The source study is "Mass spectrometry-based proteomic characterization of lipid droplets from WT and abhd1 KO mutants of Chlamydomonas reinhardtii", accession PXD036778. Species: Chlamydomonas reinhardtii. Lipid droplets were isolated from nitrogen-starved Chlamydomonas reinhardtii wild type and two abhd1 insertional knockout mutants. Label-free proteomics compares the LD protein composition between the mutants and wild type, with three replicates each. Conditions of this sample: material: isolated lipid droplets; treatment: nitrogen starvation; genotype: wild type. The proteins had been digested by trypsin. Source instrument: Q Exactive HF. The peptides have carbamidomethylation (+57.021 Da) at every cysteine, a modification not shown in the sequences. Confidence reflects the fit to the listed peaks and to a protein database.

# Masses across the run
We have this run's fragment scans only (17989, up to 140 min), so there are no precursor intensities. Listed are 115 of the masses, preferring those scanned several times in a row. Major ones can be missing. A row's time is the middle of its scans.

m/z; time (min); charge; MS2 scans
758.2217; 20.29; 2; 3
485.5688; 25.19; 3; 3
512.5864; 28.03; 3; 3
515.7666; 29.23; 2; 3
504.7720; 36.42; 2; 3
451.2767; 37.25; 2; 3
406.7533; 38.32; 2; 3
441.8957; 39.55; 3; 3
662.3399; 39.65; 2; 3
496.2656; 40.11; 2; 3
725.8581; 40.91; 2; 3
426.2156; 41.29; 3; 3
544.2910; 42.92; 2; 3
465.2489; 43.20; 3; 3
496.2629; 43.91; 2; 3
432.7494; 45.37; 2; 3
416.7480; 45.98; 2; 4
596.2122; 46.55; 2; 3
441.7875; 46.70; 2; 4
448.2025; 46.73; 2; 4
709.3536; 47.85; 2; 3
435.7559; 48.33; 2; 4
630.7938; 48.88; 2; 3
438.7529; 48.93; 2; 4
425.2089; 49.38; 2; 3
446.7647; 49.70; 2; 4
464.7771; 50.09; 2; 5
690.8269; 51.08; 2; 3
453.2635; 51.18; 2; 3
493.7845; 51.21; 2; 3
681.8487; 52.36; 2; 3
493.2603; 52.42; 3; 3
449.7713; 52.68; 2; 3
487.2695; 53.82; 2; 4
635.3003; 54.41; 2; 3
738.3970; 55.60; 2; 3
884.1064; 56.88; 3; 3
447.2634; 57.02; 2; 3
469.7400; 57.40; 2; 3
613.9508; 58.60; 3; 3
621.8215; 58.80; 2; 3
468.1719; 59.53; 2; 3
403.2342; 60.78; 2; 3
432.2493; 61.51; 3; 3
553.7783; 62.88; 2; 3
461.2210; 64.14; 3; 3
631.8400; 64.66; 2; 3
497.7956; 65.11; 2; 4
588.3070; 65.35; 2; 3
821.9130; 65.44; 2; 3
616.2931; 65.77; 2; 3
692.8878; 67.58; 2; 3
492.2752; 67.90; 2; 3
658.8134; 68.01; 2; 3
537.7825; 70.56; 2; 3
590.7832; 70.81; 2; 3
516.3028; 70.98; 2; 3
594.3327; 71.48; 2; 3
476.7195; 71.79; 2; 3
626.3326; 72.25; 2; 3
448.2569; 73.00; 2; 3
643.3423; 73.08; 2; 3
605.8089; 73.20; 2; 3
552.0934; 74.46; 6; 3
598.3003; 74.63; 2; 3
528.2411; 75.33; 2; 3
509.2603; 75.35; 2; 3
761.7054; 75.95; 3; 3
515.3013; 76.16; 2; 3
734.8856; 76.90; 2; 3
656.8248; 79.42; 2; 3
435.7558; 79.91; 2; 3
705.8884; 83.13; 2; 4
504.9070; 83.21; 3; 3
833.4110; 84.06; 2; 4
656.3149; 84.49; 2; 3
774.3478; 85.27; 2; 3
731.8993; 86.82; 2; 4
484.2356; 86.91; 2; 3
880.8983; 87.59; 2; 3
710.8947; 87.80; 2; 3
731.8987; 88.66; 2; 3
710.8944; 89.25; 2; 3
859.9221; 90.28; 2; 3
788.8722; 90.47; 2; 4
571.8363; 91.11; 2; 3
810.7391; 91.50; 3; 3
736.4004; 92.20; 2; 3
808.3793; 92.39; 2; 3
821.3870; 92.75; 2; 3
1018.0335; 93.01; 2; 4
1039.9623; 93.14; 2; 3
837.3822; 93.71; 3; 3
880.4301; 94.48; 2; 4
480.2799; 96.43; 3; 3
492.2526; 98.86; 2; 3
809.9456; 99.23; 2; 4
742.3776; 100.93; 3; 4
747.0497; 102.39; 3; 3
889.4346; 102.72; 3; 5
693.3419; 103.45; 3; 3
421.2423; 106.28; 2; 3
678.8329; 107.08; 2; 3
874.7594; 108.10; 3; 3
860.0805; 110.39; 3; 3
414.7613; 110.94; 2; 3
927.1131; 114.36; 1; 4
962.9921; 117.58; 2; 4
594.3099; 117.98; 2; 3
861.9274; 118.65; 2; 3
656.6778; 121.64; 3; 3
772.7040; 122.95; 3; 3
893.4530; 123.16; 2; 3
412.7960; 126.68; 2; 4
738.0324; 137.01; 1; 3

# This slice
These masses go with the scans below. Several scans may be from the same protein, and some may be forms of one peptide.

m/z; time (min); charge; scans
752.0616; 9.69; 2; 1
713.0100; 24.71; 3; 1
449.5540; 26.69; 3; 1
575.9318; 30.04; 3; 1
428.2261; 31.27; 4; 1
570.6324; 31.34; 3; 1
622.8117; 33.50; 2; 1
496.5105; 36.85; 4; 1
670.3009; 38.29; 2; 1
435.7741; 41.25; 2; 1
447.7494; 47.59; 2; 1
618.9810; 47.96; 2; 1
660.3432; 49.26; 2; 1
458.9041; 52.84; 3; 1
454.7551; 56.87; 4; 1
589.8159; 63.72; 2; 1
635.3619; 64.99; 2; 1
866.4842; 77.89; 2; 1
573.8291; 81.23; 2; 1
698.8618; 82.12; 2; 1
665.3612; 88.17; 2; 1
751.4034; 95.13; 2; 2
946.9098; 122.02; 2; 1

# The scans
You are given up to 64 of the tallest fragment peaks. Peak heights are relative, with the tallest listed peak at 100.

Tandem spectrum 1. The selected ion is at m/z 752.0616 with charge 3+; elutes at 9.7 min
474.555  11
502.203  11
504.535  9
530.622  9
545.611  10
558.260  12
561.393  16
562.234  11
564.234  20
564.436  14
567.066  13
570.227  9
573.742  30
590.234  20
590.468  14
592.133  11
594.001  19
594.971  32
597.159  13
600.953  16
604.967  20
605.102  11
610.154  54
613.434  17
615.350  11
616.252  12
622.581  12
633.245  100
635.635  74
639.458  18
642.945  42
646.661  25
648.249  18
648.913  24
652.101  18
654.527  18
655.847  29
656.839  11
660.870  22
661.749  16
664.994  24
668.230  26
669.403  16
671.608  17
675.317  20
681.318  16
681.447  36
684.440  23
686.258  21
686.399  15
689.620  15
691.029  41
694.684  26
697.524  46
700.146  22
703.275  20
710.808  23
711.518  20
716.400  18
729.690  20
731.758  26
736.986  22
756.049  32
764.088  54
Rank 1: none found

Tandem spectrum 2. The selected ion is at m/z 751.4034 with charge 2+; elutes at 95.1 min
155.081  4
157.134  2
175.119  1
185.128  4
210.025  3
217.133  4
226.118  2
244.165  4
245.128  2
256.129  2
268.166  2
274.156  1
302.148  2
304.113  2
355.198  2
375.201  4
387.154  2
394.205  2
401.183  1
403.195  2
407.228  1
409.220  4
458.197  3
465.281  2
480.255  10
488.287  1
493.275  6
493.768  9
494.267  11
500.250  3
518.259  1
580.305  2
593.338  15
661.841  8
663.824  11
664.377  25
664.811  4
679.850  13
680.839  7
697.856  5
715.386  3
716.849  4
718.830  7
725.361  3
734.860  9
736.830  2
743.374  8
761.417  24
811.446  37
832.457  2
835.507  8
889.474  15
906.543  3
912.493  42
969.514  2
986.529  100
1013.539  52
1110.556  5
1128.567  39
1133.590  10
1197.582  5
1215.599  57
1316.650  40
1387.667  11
Rank 1: ITGPFPGAPAVSYPK
Conf.: 99%
Labelled peaks:
y10	986.529
y7	761.417
y9	889.474
y10 2+ iso1	494.267
y11	1133.590
y10 2+	493.768
internal PGAPAV	493.275
y2	244.165
internal PGAPA	394.205
internal PAV	268.166
y8	832.457
y10-NH3	969.514
internal TGPF	403.195
internal TGP	256.129
internal GPF	302.148
internal PAVS	355.198
internal PGA	226.118
internal PAVSY	518.259
y3	407.228
Looks chimeric with: LATSDTTFALAYAR/2 at m/z 750.89, with y1 175.119, b2 185.128, y3 409.220, y4 480.255, y5 593.338, y6 664.377, y7 811.446, y8 912.493, y9 1013.539, y10 1128.567, y11 1215.599, y12 1316.650

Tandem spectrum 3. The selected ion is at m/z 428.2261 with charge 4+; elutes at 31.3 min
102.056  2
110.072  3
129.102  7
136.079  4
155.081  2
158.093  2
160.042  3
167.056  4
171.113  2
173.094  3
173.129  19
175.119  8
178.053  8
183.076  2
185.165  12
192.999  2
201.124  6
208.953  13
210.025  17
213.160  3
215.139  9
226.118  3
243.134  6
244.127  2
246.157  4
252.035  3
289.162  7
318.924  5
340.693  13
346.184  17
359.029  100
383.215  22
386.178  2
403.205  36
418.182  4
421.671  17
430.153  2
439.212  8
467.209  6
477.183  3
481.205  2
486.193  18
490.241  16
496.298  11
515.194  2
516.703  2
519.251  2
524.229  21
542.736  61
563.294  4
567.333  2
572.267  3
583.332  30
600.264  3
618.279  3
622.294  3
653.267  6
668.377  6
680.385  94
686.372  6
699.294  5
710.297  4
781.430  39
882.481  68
Rank 1: VLEAGDDKTTPSLHAR
Conf.: 99%
Labelled peaks:
y6	680.385
y8	882.481
y7	781.430
y5	583.332
y3	383.215
y6 2+	340.693
a2	185.165
y4	496.298
y1	175.119
y2	246.157
b2	213.160
imm. H	110.072
imm. E	102.056
y1-NH3	158.093

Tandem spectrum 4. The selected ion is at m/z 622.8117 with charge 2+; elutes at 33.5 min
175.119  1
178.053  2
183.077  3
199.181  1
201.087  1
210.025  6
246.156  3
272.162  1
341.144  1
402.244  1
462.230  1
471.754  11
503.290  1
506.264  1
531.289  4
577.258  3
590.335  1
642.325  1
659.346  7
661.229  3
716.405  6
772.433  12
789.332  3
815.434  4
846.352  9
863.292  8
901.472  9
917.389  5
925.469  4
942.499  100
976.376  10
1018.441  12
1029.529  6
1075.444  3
Rank 1: LITAGPDDTDAR
Conf.: 99%
Labelled peaks:
y10	1018.441
y8	846.352
y9	917.389
y7	789.332
y2	246.156
y5	577.258
y4	462.230
y1	175.119
a2	199.181

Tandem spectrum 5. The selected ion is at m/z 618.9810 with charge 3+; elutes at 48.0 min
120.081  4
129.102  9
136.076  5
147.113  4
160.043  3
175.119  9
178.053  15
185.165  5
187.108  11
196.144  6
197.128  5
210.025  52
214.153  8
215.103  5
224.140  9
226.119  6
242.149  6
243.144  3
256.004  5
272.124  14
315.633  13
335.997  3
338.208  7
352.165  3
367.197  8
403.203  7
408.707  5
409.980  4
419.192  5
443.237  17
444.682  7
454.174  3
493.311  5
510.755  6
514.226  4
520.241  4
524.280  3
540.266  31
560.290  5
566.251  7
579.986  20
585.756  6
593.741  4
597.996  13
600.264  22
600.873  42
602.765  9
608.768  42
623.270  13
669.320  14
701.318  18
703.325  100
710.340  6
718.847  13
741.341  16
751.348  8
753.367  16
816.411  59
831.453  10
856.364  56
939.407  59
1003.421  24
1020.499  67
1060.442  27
Rank 1: QLIVGVNKM(+15.99)DSDTAGYK
Conf.: 99%
Labelled peaks:
y9-CH4SO	939.407
y8	856.364
y13 2+	701.318
y7	741.341
y13-CH4SO 2+	669.320
y11 2+	623.270
y1-H2O	129.102
b2-H2O	224.140
a2	214.153
y3	367.197
y10 2+	566.251
b3-NH3	338.208
b2	242.149
b5-H2O	493.311
imm. Y	136.076
y1	147.113

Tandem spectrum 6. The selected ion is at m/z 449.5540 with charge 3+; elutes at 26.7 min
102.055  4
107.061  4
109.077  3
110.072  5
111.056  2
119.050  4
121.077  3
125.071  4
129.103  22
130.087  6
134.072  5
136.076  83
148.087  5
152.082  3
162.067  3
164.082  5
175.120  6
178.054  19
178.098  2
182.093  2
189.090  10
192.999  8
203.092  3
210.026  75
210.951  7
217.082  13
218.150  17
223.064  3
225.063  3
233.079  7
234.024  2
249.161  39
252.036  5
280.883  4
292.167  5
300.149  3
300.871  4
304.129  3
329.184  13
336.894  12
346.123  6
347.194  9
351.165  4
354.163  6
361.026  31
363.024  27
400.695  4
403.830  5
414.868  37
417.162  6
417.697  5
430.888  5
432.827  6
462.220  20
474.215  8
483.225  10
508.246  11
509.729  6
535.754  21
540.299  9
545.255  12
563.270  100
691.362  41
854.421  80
Rank 1: YLSEYKTDEAK
Conf.: 99%
Labelled peaks:
y5	563.270
imm. Y	136.076
y7	854.421
y6	691.362
a2	249.161
y1-H2O	129.103
y9 2+	535.754
y4	462.220
y2	218.150
y3-H2O	329.184
internal SE	217.082
y5-H2O	545.255
y3	347.194
y1-NH3	130.087
internal TDEA	417.162
internal TDE	346.123
internal YK	292.167
imm. E	102.055

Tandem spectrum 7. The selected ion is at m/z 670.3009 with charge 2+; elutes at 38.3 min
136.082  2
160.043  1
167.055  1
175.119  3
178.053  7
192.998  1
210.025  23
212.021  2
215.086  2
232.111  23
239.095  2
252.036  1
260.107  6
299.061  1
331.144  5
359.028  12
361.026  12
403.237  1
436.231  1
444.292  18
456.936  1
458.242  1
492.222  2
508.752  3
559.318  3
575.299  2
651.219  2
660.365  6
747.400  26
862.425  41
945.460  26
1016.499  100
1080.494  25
Rank 1: CVAM(+15.99)DSTDGLVR
Conf.: 99%
Labelled peaks:
y10-CH4SO	1016.499
y8	862.425
y7	747.400
y9-CH4SO	945.460
y10	1080.494
a2	232.111
y4	444.292
b2	260.107
y6	660.365
b3	331.144
y5	559.318
y1	175.119

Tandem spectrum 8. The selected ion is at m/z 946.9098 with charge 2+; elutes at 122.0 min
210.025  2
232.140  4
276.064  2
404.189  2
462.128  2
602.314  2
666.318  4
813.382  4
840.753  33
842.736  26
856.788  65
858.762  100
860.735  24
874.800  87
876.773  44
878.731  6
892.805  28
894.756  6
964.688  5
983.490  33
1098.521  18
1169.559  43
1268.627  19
Rank 1: DCEGYVADGLFYVGDGR
Conf.: 99%
Labelled peaks:
y11	1169.559
y9	983.490
y12	1268.627
y10	1098.521
y2	232.140
y6	666.318
y7	813.382
b2	276.064
y4	404.189
b4	462.128

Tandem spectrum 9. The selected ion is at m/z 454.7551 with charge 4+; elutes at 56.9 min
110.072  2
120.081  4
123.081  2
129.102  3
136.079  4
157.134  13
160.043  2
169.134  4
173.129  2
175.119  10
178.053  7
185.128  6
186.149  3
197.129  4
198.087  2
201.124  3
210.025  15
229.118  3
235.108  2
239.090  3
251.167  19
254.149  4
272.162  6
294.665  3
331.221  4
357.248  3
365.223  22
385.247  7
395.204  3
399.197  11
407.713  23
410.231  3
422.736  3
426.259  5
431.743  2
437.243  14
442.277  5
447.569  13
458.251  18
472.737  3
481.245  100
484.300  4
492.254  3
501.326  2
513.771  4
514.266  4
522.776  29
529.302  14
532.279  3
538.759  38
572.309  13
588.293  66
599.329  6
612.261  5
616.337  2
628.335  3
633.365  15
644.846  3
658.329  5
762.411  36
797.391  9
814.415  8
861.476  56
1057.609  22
Rank 1: LSALIM(+15.99)NPVVESDKKR
Conf.: 99%
Labelled peaks:
y7	861.476
y6	762.411
y9	1057.609
y5	633.365
y9 2+	529.302
y1	175.119
b4	385.247
b3	272.162
b3-H2O	254.149
b2	201.124
a4	357.248
y7-NH3 2+	422.736
y5-NH3	616.337
a2	173.129

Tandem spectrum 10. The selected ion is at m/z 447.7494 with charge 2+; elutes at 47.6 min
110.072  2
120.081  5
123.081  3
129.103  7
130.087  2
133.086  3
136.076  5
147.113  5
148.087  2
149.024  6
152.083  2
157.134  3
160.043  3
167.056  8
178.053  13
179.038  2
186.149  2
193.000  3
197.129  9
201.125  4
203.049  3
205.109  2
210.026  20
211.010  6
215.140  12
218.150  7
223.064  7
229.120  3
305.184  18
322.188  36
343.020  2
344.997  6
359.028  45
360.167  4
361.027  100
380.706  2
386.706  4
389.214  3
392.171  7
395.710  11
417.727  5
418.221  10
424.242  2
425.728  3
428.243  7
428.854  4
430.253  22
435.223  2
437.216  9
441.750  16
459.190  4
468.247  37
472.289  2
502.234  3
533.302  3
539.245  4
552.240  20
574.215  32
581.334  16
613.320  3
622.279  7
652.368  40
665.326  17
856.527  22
Rank 1: ELALYSAK
Conf.: 99%
Labelled peaks:
y6	652.368
y4	468.247
y3	305.184
y5	581.334
a2	215.140
y2	218.150
y1-H2O	129.103
imm. Y	136.076
y1	147.113
y2-NH3	201.125
y1-NH3	130.087
internal ALYS	435.223

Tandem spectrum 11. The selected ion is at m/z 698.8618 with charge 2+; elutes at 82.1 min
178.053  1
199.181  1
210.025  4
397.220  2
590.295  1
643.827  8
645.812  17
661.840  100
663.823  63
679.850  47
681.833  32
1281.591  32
Rank 1: no confident match

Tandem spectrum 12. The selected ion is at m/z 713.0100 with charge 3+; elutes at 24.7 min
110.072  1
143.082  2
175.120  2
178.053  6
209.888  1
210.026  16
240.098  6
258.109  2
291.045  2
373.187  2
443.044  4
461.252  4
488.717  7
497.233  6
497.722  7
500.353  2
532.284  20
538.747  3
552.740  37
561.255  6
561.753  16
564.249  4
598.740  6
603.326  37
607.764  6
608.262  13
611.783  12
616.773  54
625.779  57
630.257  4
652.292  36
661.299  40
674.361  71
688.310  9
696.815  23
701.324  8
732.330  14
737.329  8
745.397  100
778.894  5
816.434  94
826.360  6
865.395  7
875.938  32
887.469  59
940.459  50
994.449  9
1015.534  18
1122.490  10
Rank 1: EQEGHRQEQQAAAAAAASQR
Conf.: 99%
Labelled peaks:
y8	745.397
y9	816.434
y7	674.361
y10	887.469
b10 2+	625.779
b10-H2O 2+	616.773
y18 2+	940.459
b11 2+	661.299
y6	603.326
b9-H2O 2+	552.740
b11-H2O 2+	652.292
y17 2+	875.938
b12 2+	696.815
y5	532.284
y11	1015.534
b9 2+	561.753
b13 2+	732.330
b9	1122.490
b8	994.449
b12-NH3 2+	688.310
b6	737.329
b8-H2O 2+	488.717
b7	865.395
b8 2+	497.722
b2-H2O	240.098
y15 2+	778.894
y4	461.252
b2	258.109
y1	175.120
y3-NH3	373.187
internal AA	143.082
imm. H	110.072

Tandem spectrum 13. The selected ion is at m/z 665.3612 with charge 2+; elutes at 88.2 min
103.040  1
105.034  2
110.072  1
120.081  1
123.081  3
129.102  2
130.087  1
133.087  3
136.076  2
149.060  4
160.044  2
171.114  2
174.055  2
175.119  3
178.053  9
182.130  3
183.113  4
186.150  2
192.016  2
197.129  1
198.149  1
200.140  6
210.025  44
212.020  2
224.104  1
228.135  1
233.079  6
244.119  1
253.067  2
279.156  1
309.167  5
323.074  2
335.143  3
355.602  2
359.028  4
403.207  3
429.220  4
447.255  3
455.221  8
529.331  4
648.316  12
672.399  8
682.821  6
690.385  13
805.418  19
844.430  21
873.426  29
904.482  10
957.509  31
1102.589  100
Rank 1: QVPTVDAVFPTR
Conf.: 98%
Labelled peaks:
y10	1102.589
b9	957.509
y7	805.418
y6	690.385
y8	904.482
a2	200.140
y1	175.119
y7 2+	403.207
internal AV	171.114
imm. F	120.081
b2	228.135
internal VP	197.129

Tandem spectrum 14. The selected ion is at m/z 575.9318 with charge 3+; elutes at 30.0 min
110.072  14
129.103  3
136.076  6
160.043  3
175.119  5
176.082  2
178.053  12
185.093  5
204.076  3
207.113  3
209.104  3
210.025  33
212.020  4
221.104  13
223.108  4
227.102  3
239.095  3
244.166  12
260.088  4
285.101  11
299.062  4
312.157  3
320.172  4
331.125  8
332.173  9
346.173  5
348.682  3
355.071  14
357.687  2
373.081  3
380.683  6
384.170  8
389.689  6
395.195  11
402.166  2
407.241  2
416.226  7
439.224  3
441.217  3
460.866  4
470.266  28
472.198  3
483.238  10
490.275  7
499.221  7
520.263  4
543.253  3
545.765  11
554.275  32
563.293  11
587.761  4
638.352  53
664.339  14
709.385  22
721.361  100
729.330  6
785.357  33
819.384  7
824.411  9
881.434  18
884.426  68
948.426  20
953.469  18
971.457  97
Rank 1: M(+15.99)HVVAHSYGTFM(+15.99)ASR
Conf.: 99%
Labelled peaks:
y7-CH4SO	721.361
y9-CH4SO	971.457
y8-CH4SO	884.426
y7	785.357
b5	554.275
y8	948.426
imm. H	110.072
y6-CH4SO	664.339
b2-CH4SO	221.104
b2	285.101
y5-CH4SO	563.293
b4	483.238
b3	384.170
y4-CH4SO	416.226
b5-CH4SO	490.275
b7 2+	389.689
b7-H2O 2+	380.683
imm. Y	136.076
b6 2+	346.173
y1	175.119
b3-CH4SO	320.172
internal HVVA	407.241

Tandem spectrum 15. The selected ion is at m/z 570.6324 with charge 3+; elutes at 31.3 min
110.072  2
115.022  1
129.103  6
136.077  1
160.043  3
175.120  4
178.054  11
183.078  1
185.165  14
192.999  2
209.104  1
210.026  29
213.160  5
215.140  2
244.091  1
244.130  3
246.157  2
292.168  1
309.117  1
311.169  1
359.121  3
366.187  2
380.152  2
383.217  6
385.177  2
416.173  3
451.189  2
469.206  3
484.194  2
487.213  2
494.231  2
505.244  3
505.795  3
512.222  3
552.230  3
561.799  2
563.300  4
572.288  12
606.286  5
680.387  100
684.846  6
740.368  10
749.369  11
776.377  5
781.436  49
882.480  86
Same neutral mass as scan 3, at another charge and at about the same time. Recurring here: scan 3's b2, y1, y2, y3, y6, y7 and y8.
Rank 1: VLEAGDDKTTPSLHAR
Conf.: 99%
Labelled peaks:
y6	680.387
y8	882.480
y7	781.436
a2	185.165
y14 2+	749.369
y14-H2O 2+	740.368
y3	383.217
y13 2+	684.846
b2	213.160
y1	175.120
y10 2+	563.300
internal DK	244.130
y9 2+	505.795
internal AGDD	359.121
y2	246.157
imm. H	110.072
y3-NH3	366.187
internal AGD	244.091
internal HA	209.104
y5 2+	292.168

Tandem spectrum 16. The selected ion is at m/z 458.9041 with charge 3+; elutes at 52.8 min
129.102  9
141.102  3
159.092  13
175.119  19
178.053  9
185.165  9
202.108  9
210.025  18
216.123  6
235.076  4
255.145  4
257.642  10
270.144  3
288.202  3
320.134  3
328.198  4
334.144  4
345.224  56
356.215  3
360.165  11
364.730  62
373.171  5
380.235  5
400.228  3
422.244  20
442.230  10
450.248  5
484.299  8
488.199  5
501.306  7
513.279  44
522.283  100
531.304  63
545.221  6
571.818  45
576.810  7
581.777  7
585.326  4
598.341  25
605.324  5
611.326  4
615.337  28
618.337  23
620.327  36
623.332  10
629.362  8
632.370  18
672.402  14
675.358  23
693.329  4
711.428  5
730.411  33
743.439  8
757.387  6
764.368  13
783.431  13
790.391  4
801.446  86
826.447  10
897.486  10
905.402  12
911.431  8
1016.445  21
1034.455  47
Rank 1: LVKEDDGSWGLR
Conf.: 99%
Labelled peaks:
y4	531.304
y3	345.224
y9	1034.455
y6	675.358
y5	618.337
y9-H2O	1016.445
y1	175.119
imm. W	159.092
y8	905.402
y4-NH3 2+	257.642
a2	185.165
y10 2+	581.777
internal KEDD	488.199
internal KED	373.171
y7	790.391
b5	585.326
y3-NH3	328.198
y2	288.202

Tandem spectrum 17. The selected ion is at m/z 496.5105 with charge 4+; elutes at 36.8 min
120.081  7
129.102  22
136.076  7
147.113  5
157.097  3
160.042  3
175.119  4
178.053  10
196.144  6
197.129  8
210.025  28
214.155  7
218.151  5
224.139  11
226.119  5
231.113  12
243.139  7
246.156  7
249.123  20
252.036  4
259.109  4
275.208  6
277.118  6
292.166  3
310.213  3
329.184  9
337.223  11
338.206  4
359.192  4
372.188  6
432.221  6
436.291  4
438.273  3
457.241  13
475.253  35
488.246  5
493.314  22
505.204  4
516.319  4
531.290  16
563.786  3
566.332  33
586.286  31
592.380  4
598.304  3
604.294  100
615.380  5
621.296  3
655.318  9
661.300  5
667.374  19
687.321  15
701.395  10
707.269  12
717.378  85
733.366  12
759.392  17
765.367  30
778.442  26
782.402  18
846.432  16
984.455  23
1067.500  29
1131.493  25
Compared with scan 5, this peptide measures about 128.09 Da heavier. The peaks in common include scan 5's y1. Shifted by that mass, divided by the ion's charge: that scan's y8 to 984.455 (y9 here), y11 2+ to 687.321 (y12 2+ here), y13 2+ to 765.367 (y14 2+ here).
Rank 1: QLIVGVNKM(+15.99)DSDTAGYKK
Conf.: 99%
Labelled peaks:
y5	566.332
y14 2+	765.367
y10-CH4SO	1067.500
y10	1131.493
y9	984.455
y1-H2O	129.102
b5-H2O	493.314
y6	667.374
y7	782.402
y12 2+	687.321
y14-CH4SO 2+	733.366
b3-H2O	337.223
b2-H2O	224.139
y12-CH4SO 2+	655.318
a2	214.155
imm. Y	136.076
y2	275.208
y1	147.113
b4-H2O	436.291
internal NKM(+15.99)D	505.204
b6-H2O	592.380
b3-NH3	338.206
y11-H2O 2+	621.296
y3	438.273

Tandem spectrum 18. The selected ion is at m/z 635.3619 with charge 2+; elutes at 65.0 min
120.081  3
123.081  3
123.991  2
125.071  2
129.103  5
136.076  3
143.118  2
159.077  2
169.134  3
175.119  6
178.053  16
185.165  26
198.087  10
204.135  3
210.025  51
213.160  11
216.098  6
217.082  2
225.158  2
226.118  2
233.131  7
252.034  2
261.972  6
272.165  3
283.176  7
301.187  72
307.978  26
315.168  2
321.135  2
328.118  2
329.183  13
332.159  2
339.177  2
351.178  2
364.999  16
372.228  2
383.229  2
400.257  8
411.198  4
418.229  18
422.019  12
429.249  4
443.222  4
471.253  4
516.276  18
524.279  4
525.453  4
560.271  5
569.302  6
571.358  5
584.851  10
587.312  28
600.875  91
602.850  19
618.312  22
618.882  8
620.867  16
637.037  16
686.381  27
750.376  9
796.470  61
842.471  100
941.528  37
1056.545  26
Rank 1: GTGLVGVVASGAPGK
Conf.: 99%
Labelled peaks:
y10	842.471
y3	301.187
y11	941.528
y7	587.312
y8	686.381
y6	516.276
b4	329.183
b3-H2O	198.087
y3-H2O	283.176
b3	216.098
y7-H2O	569.302
y1-H2O	129.103
y5	429.249
y2	204.135
internal GAP	226.118
y4	372.228
b2	159.077
internal VASG	315.168

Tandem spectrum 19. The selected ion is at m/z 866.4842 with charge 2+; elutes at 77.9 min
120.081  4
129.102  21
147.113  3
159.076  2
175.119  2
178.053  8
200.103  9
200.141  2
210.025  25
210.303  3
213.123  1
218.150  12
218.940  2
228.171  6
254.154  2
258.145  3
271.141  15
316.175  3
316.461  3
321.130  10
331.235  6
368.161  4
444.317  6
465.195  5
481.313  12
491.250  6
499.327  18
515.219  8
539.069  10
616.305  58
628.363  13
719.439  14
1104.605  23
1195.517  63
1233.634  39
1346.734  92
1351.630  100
Rank 1: SAVKLEQEQQFLIAK
Conf.: 99%
Labelled peaks:
y11	1346.734
y10	1233.634
y9	1104.605
y1-H2O	129.102
b5	499.327
y6	719.439
b6	628.363
y2	218.150
b5-H2O	481.313
y3	331.235
y4	444.317
internal VK	228.171
imm. F	120.081
y1	147.113
b3	258.145
b2	159.076
y2-H2O	200.141

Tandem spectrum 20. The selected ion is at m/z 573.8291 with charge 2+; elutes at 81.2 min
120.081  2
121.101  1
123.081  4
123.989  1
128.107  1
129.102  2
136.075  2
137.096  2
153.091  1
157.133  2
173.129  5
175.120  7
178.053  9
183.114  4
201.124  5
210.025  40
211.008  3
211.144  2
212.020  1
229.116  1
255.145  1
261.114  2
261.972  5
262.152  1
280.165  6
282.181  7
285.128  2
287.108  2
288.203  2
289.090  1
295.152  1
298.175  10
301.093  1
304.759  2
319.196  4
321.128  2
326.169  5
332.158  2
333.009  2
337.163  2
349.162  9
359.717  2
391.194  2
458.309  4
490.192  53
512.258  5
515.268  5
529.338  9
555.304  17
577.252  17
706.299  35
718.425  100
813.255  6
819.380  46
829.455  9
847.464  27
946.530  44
Rank 1: VTVEPYAVLR
Conf.: 99%
Labelled peaks:
y6	718.425
y8	946.530
y7	847.464
y7-H2O	829.455
b3-H2O	282.181
y1	175.120
internal VEP	326.169
a2	173.129
b2	201.124
y4	458.309
b2-H2O	183.114
imm. Y	136.075
y6 2+	359.717
internal PYA	332.158
y2	288.203

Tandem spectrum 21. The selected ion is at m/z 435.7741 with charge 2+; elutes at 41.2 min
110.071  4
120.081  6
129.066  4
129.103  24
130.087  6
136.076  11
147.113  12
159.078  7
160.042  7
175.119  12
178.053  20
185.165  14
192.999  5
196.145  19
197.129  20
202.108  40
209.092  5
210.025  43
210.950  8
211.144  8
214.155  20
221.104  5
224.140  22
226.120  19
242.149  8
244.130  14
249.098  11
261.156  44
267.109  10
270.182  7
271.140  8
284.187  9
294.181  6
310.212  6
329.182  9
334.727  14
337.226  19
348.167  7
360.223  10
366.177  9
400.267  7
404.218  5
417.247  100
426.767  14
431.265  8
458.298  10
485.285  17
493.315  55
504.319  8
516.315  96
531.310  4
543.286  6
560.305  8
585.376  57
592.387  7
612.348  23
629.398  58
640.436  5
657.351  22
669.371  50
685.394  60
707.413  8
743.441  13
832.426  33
Rank 1: QLIVGVNK
Conf.: 99%
Labelled peaks:
y4	417.247
y5	516.315
y6	629.398
b5-H2O	493.315
y2	261.156
y1-H2O	129.103
b2-H2O	224.140
a2	214.155
b3-H2O	337.226
y2-NH3	244.130
precursor-H2O 2+	426.767
y1	147.113
y3	360.223
b7-NH3	707.413
b2	242.149
internal GVN	271.140
internal IVG	270.182
b6-H2O	592.387
y1-NH3	130.087

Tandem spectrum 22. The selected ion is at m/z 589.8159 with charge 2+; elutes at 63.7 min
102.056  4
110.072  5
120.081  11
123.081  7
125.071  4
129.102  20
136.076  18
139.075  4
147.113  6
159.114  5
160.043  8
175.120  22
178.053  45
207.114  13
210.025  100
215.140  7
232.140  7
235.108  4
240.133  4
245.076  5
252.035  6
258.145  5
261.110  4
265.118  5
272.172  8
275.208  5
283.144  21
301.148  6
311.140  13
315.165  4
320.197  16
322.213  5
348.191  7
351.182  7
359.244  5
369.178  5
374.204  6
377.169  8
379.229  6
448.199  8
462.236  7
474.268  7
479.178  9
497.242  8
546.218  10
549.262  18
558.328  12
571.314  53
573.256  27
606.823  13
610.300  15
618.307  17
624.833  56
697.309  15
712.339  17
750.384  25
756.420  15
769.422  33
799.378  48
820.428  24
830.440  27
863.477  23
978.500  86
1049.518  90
Rank 1: KADIFEDAIR picked at isotope +1
Conf.: 99%
Labelled peaks:
y9	1049.518
y8	978.500
y6	750.384
y7	863.477
y1	175.120
imm. F	120.081
y4	474.268
y3	359.244
imm. E	102.056
b3	315.165

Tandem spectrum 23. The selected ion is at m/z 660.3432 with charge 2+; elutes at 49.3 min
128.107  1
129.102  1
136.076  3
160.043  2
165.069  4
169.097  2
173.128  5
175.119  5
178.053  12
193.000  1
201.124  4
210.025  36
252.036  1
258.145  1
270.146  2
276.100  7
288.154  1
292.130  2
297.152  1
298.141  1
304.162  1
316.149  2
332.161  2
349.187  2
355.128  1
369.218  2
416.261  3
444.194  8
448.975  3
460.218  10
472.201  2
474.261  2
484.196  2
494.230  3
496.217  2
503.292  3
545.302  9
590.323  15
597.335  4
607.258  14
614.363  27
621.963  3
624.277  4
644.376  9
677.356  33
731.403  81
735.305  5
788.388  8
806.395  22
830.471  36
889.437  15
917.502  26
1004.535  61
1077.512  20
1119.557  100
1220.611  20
Rank 1: no reliable match

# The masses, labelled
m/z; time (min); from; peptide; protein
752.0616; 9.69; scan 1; unassigned; -
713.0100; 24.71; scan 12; EQEGHRQEQQAAAAAAASQR; AB hydrolase-1 domain-containing protein (A0A2K3DNW7)
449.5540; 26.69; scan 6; YLSEYKTDEAK; erb14
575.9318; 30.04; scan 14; M(+15.99)HVVAHSYGTFM(+15.99)ASR; AB hydrolase-1 domain-containing protein (A0A2K3DNW7)
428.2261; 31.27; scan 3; VLEAGDDKTTPSLHAR; peptidylprolyl isomerase (A0A2K3E1B6)
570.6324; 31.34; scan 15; VLEAGDDKTTPSLHAR; peptidylprolyl isomerase (A0A2K3E1B6)
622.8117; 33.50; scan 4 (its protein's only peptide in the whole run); LITAGPDDTDAR; PBP domain-containing protein (A0A2K3CWD5) (rests on one peptide)
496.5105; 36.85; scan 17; QLIVGVNKM(+15.99)DSDTAGYKK; Elongation factor Tu, chloroplastic (A0A2K3D3E1)
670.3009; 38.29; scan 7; CVAM(+15.99)DSTDGLVR; ATP2
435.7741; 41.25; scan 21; QLIVGVNK; Elongation factor Tu, chloroplastic (A0A2K3D3E1)
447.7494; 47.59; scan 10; ELALYSAK; erb14
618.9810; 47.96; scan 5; QLIVGVNKM(+15.99)DSDTAGYK; Elongation factor Tu, chloroplastic (A0A2K3D3E1)
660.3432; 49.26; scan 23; unassigned; -
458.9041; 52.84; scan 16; LVKEDDGSWGLR; RING-type E3 ubiquitin transferase (A8IE95)
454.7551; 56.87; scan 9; LSALIM(+15.99)NPVVESDKKR; ATPD
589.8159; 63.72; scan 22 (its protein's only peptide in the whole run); KADIFEDAIR picked at isotope +1; Transmembrane 9 superfamily member (A8JAK4) (rests on one peptide)
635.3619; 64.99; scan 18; GTGLVGVVASGAPGK; Uncharacterized protein (A8IKI9)
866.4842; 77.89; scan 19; SAVKLEQEQQFLIAK; ATPD
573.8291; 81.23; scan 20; VTVEPYAVLR; Uncharacterized protein (A8JFK6)
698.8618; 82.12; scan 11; unassigned; -
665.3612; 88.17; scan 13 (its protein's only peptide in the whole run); QVPTVDAVFPTR; N-acetyltransferase domain-containing protein (A0A2K3DN74) (rests on one peptide)
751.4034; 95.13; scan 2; ITGPFPGAPAVSYPK; RING-type E3 ubiquitin transferase (A8IE95)
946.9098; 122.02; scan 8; DCEGYVADGLFYVGDGR; Ammonium transporter (A8HSA2)

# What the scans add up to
- Scans 2 and 16: 2 peptides of RING-type E3 ubiquitin transferase (CHLRE_03g173900v5, A8IE95). These scans cover residues 159-173 and 251-262 of its 368 residues.
- Scans 5, 17 and 21: 3 peptides of Elongation factor Tu, chloroplastic (CHLRE_12g498600v5, A0A2K3D3E1). These scans cover residues 193-210 of its 502 residues.
- Scans 6 and 10: 2 peptides of 14-3-3-like protein (erb14, Q7X7A7). These scans cover residues 8-15 and 136-146 of its 247 residues.
- Scans 9 and 19: 2 peptides of ATP synthase delta chain, chloroplastic (ATPD, Q42687). These scans cover residues 76-91 and 147-161 of its 219 residues.
- Scans 12 and 14: 2 peptides of AB hydrolase-1 domain-containing protein (CHLRE_06g278119v5, A0A2K3DNW7). These scans cover residues 215-234 and 317-331 of its 504 residues.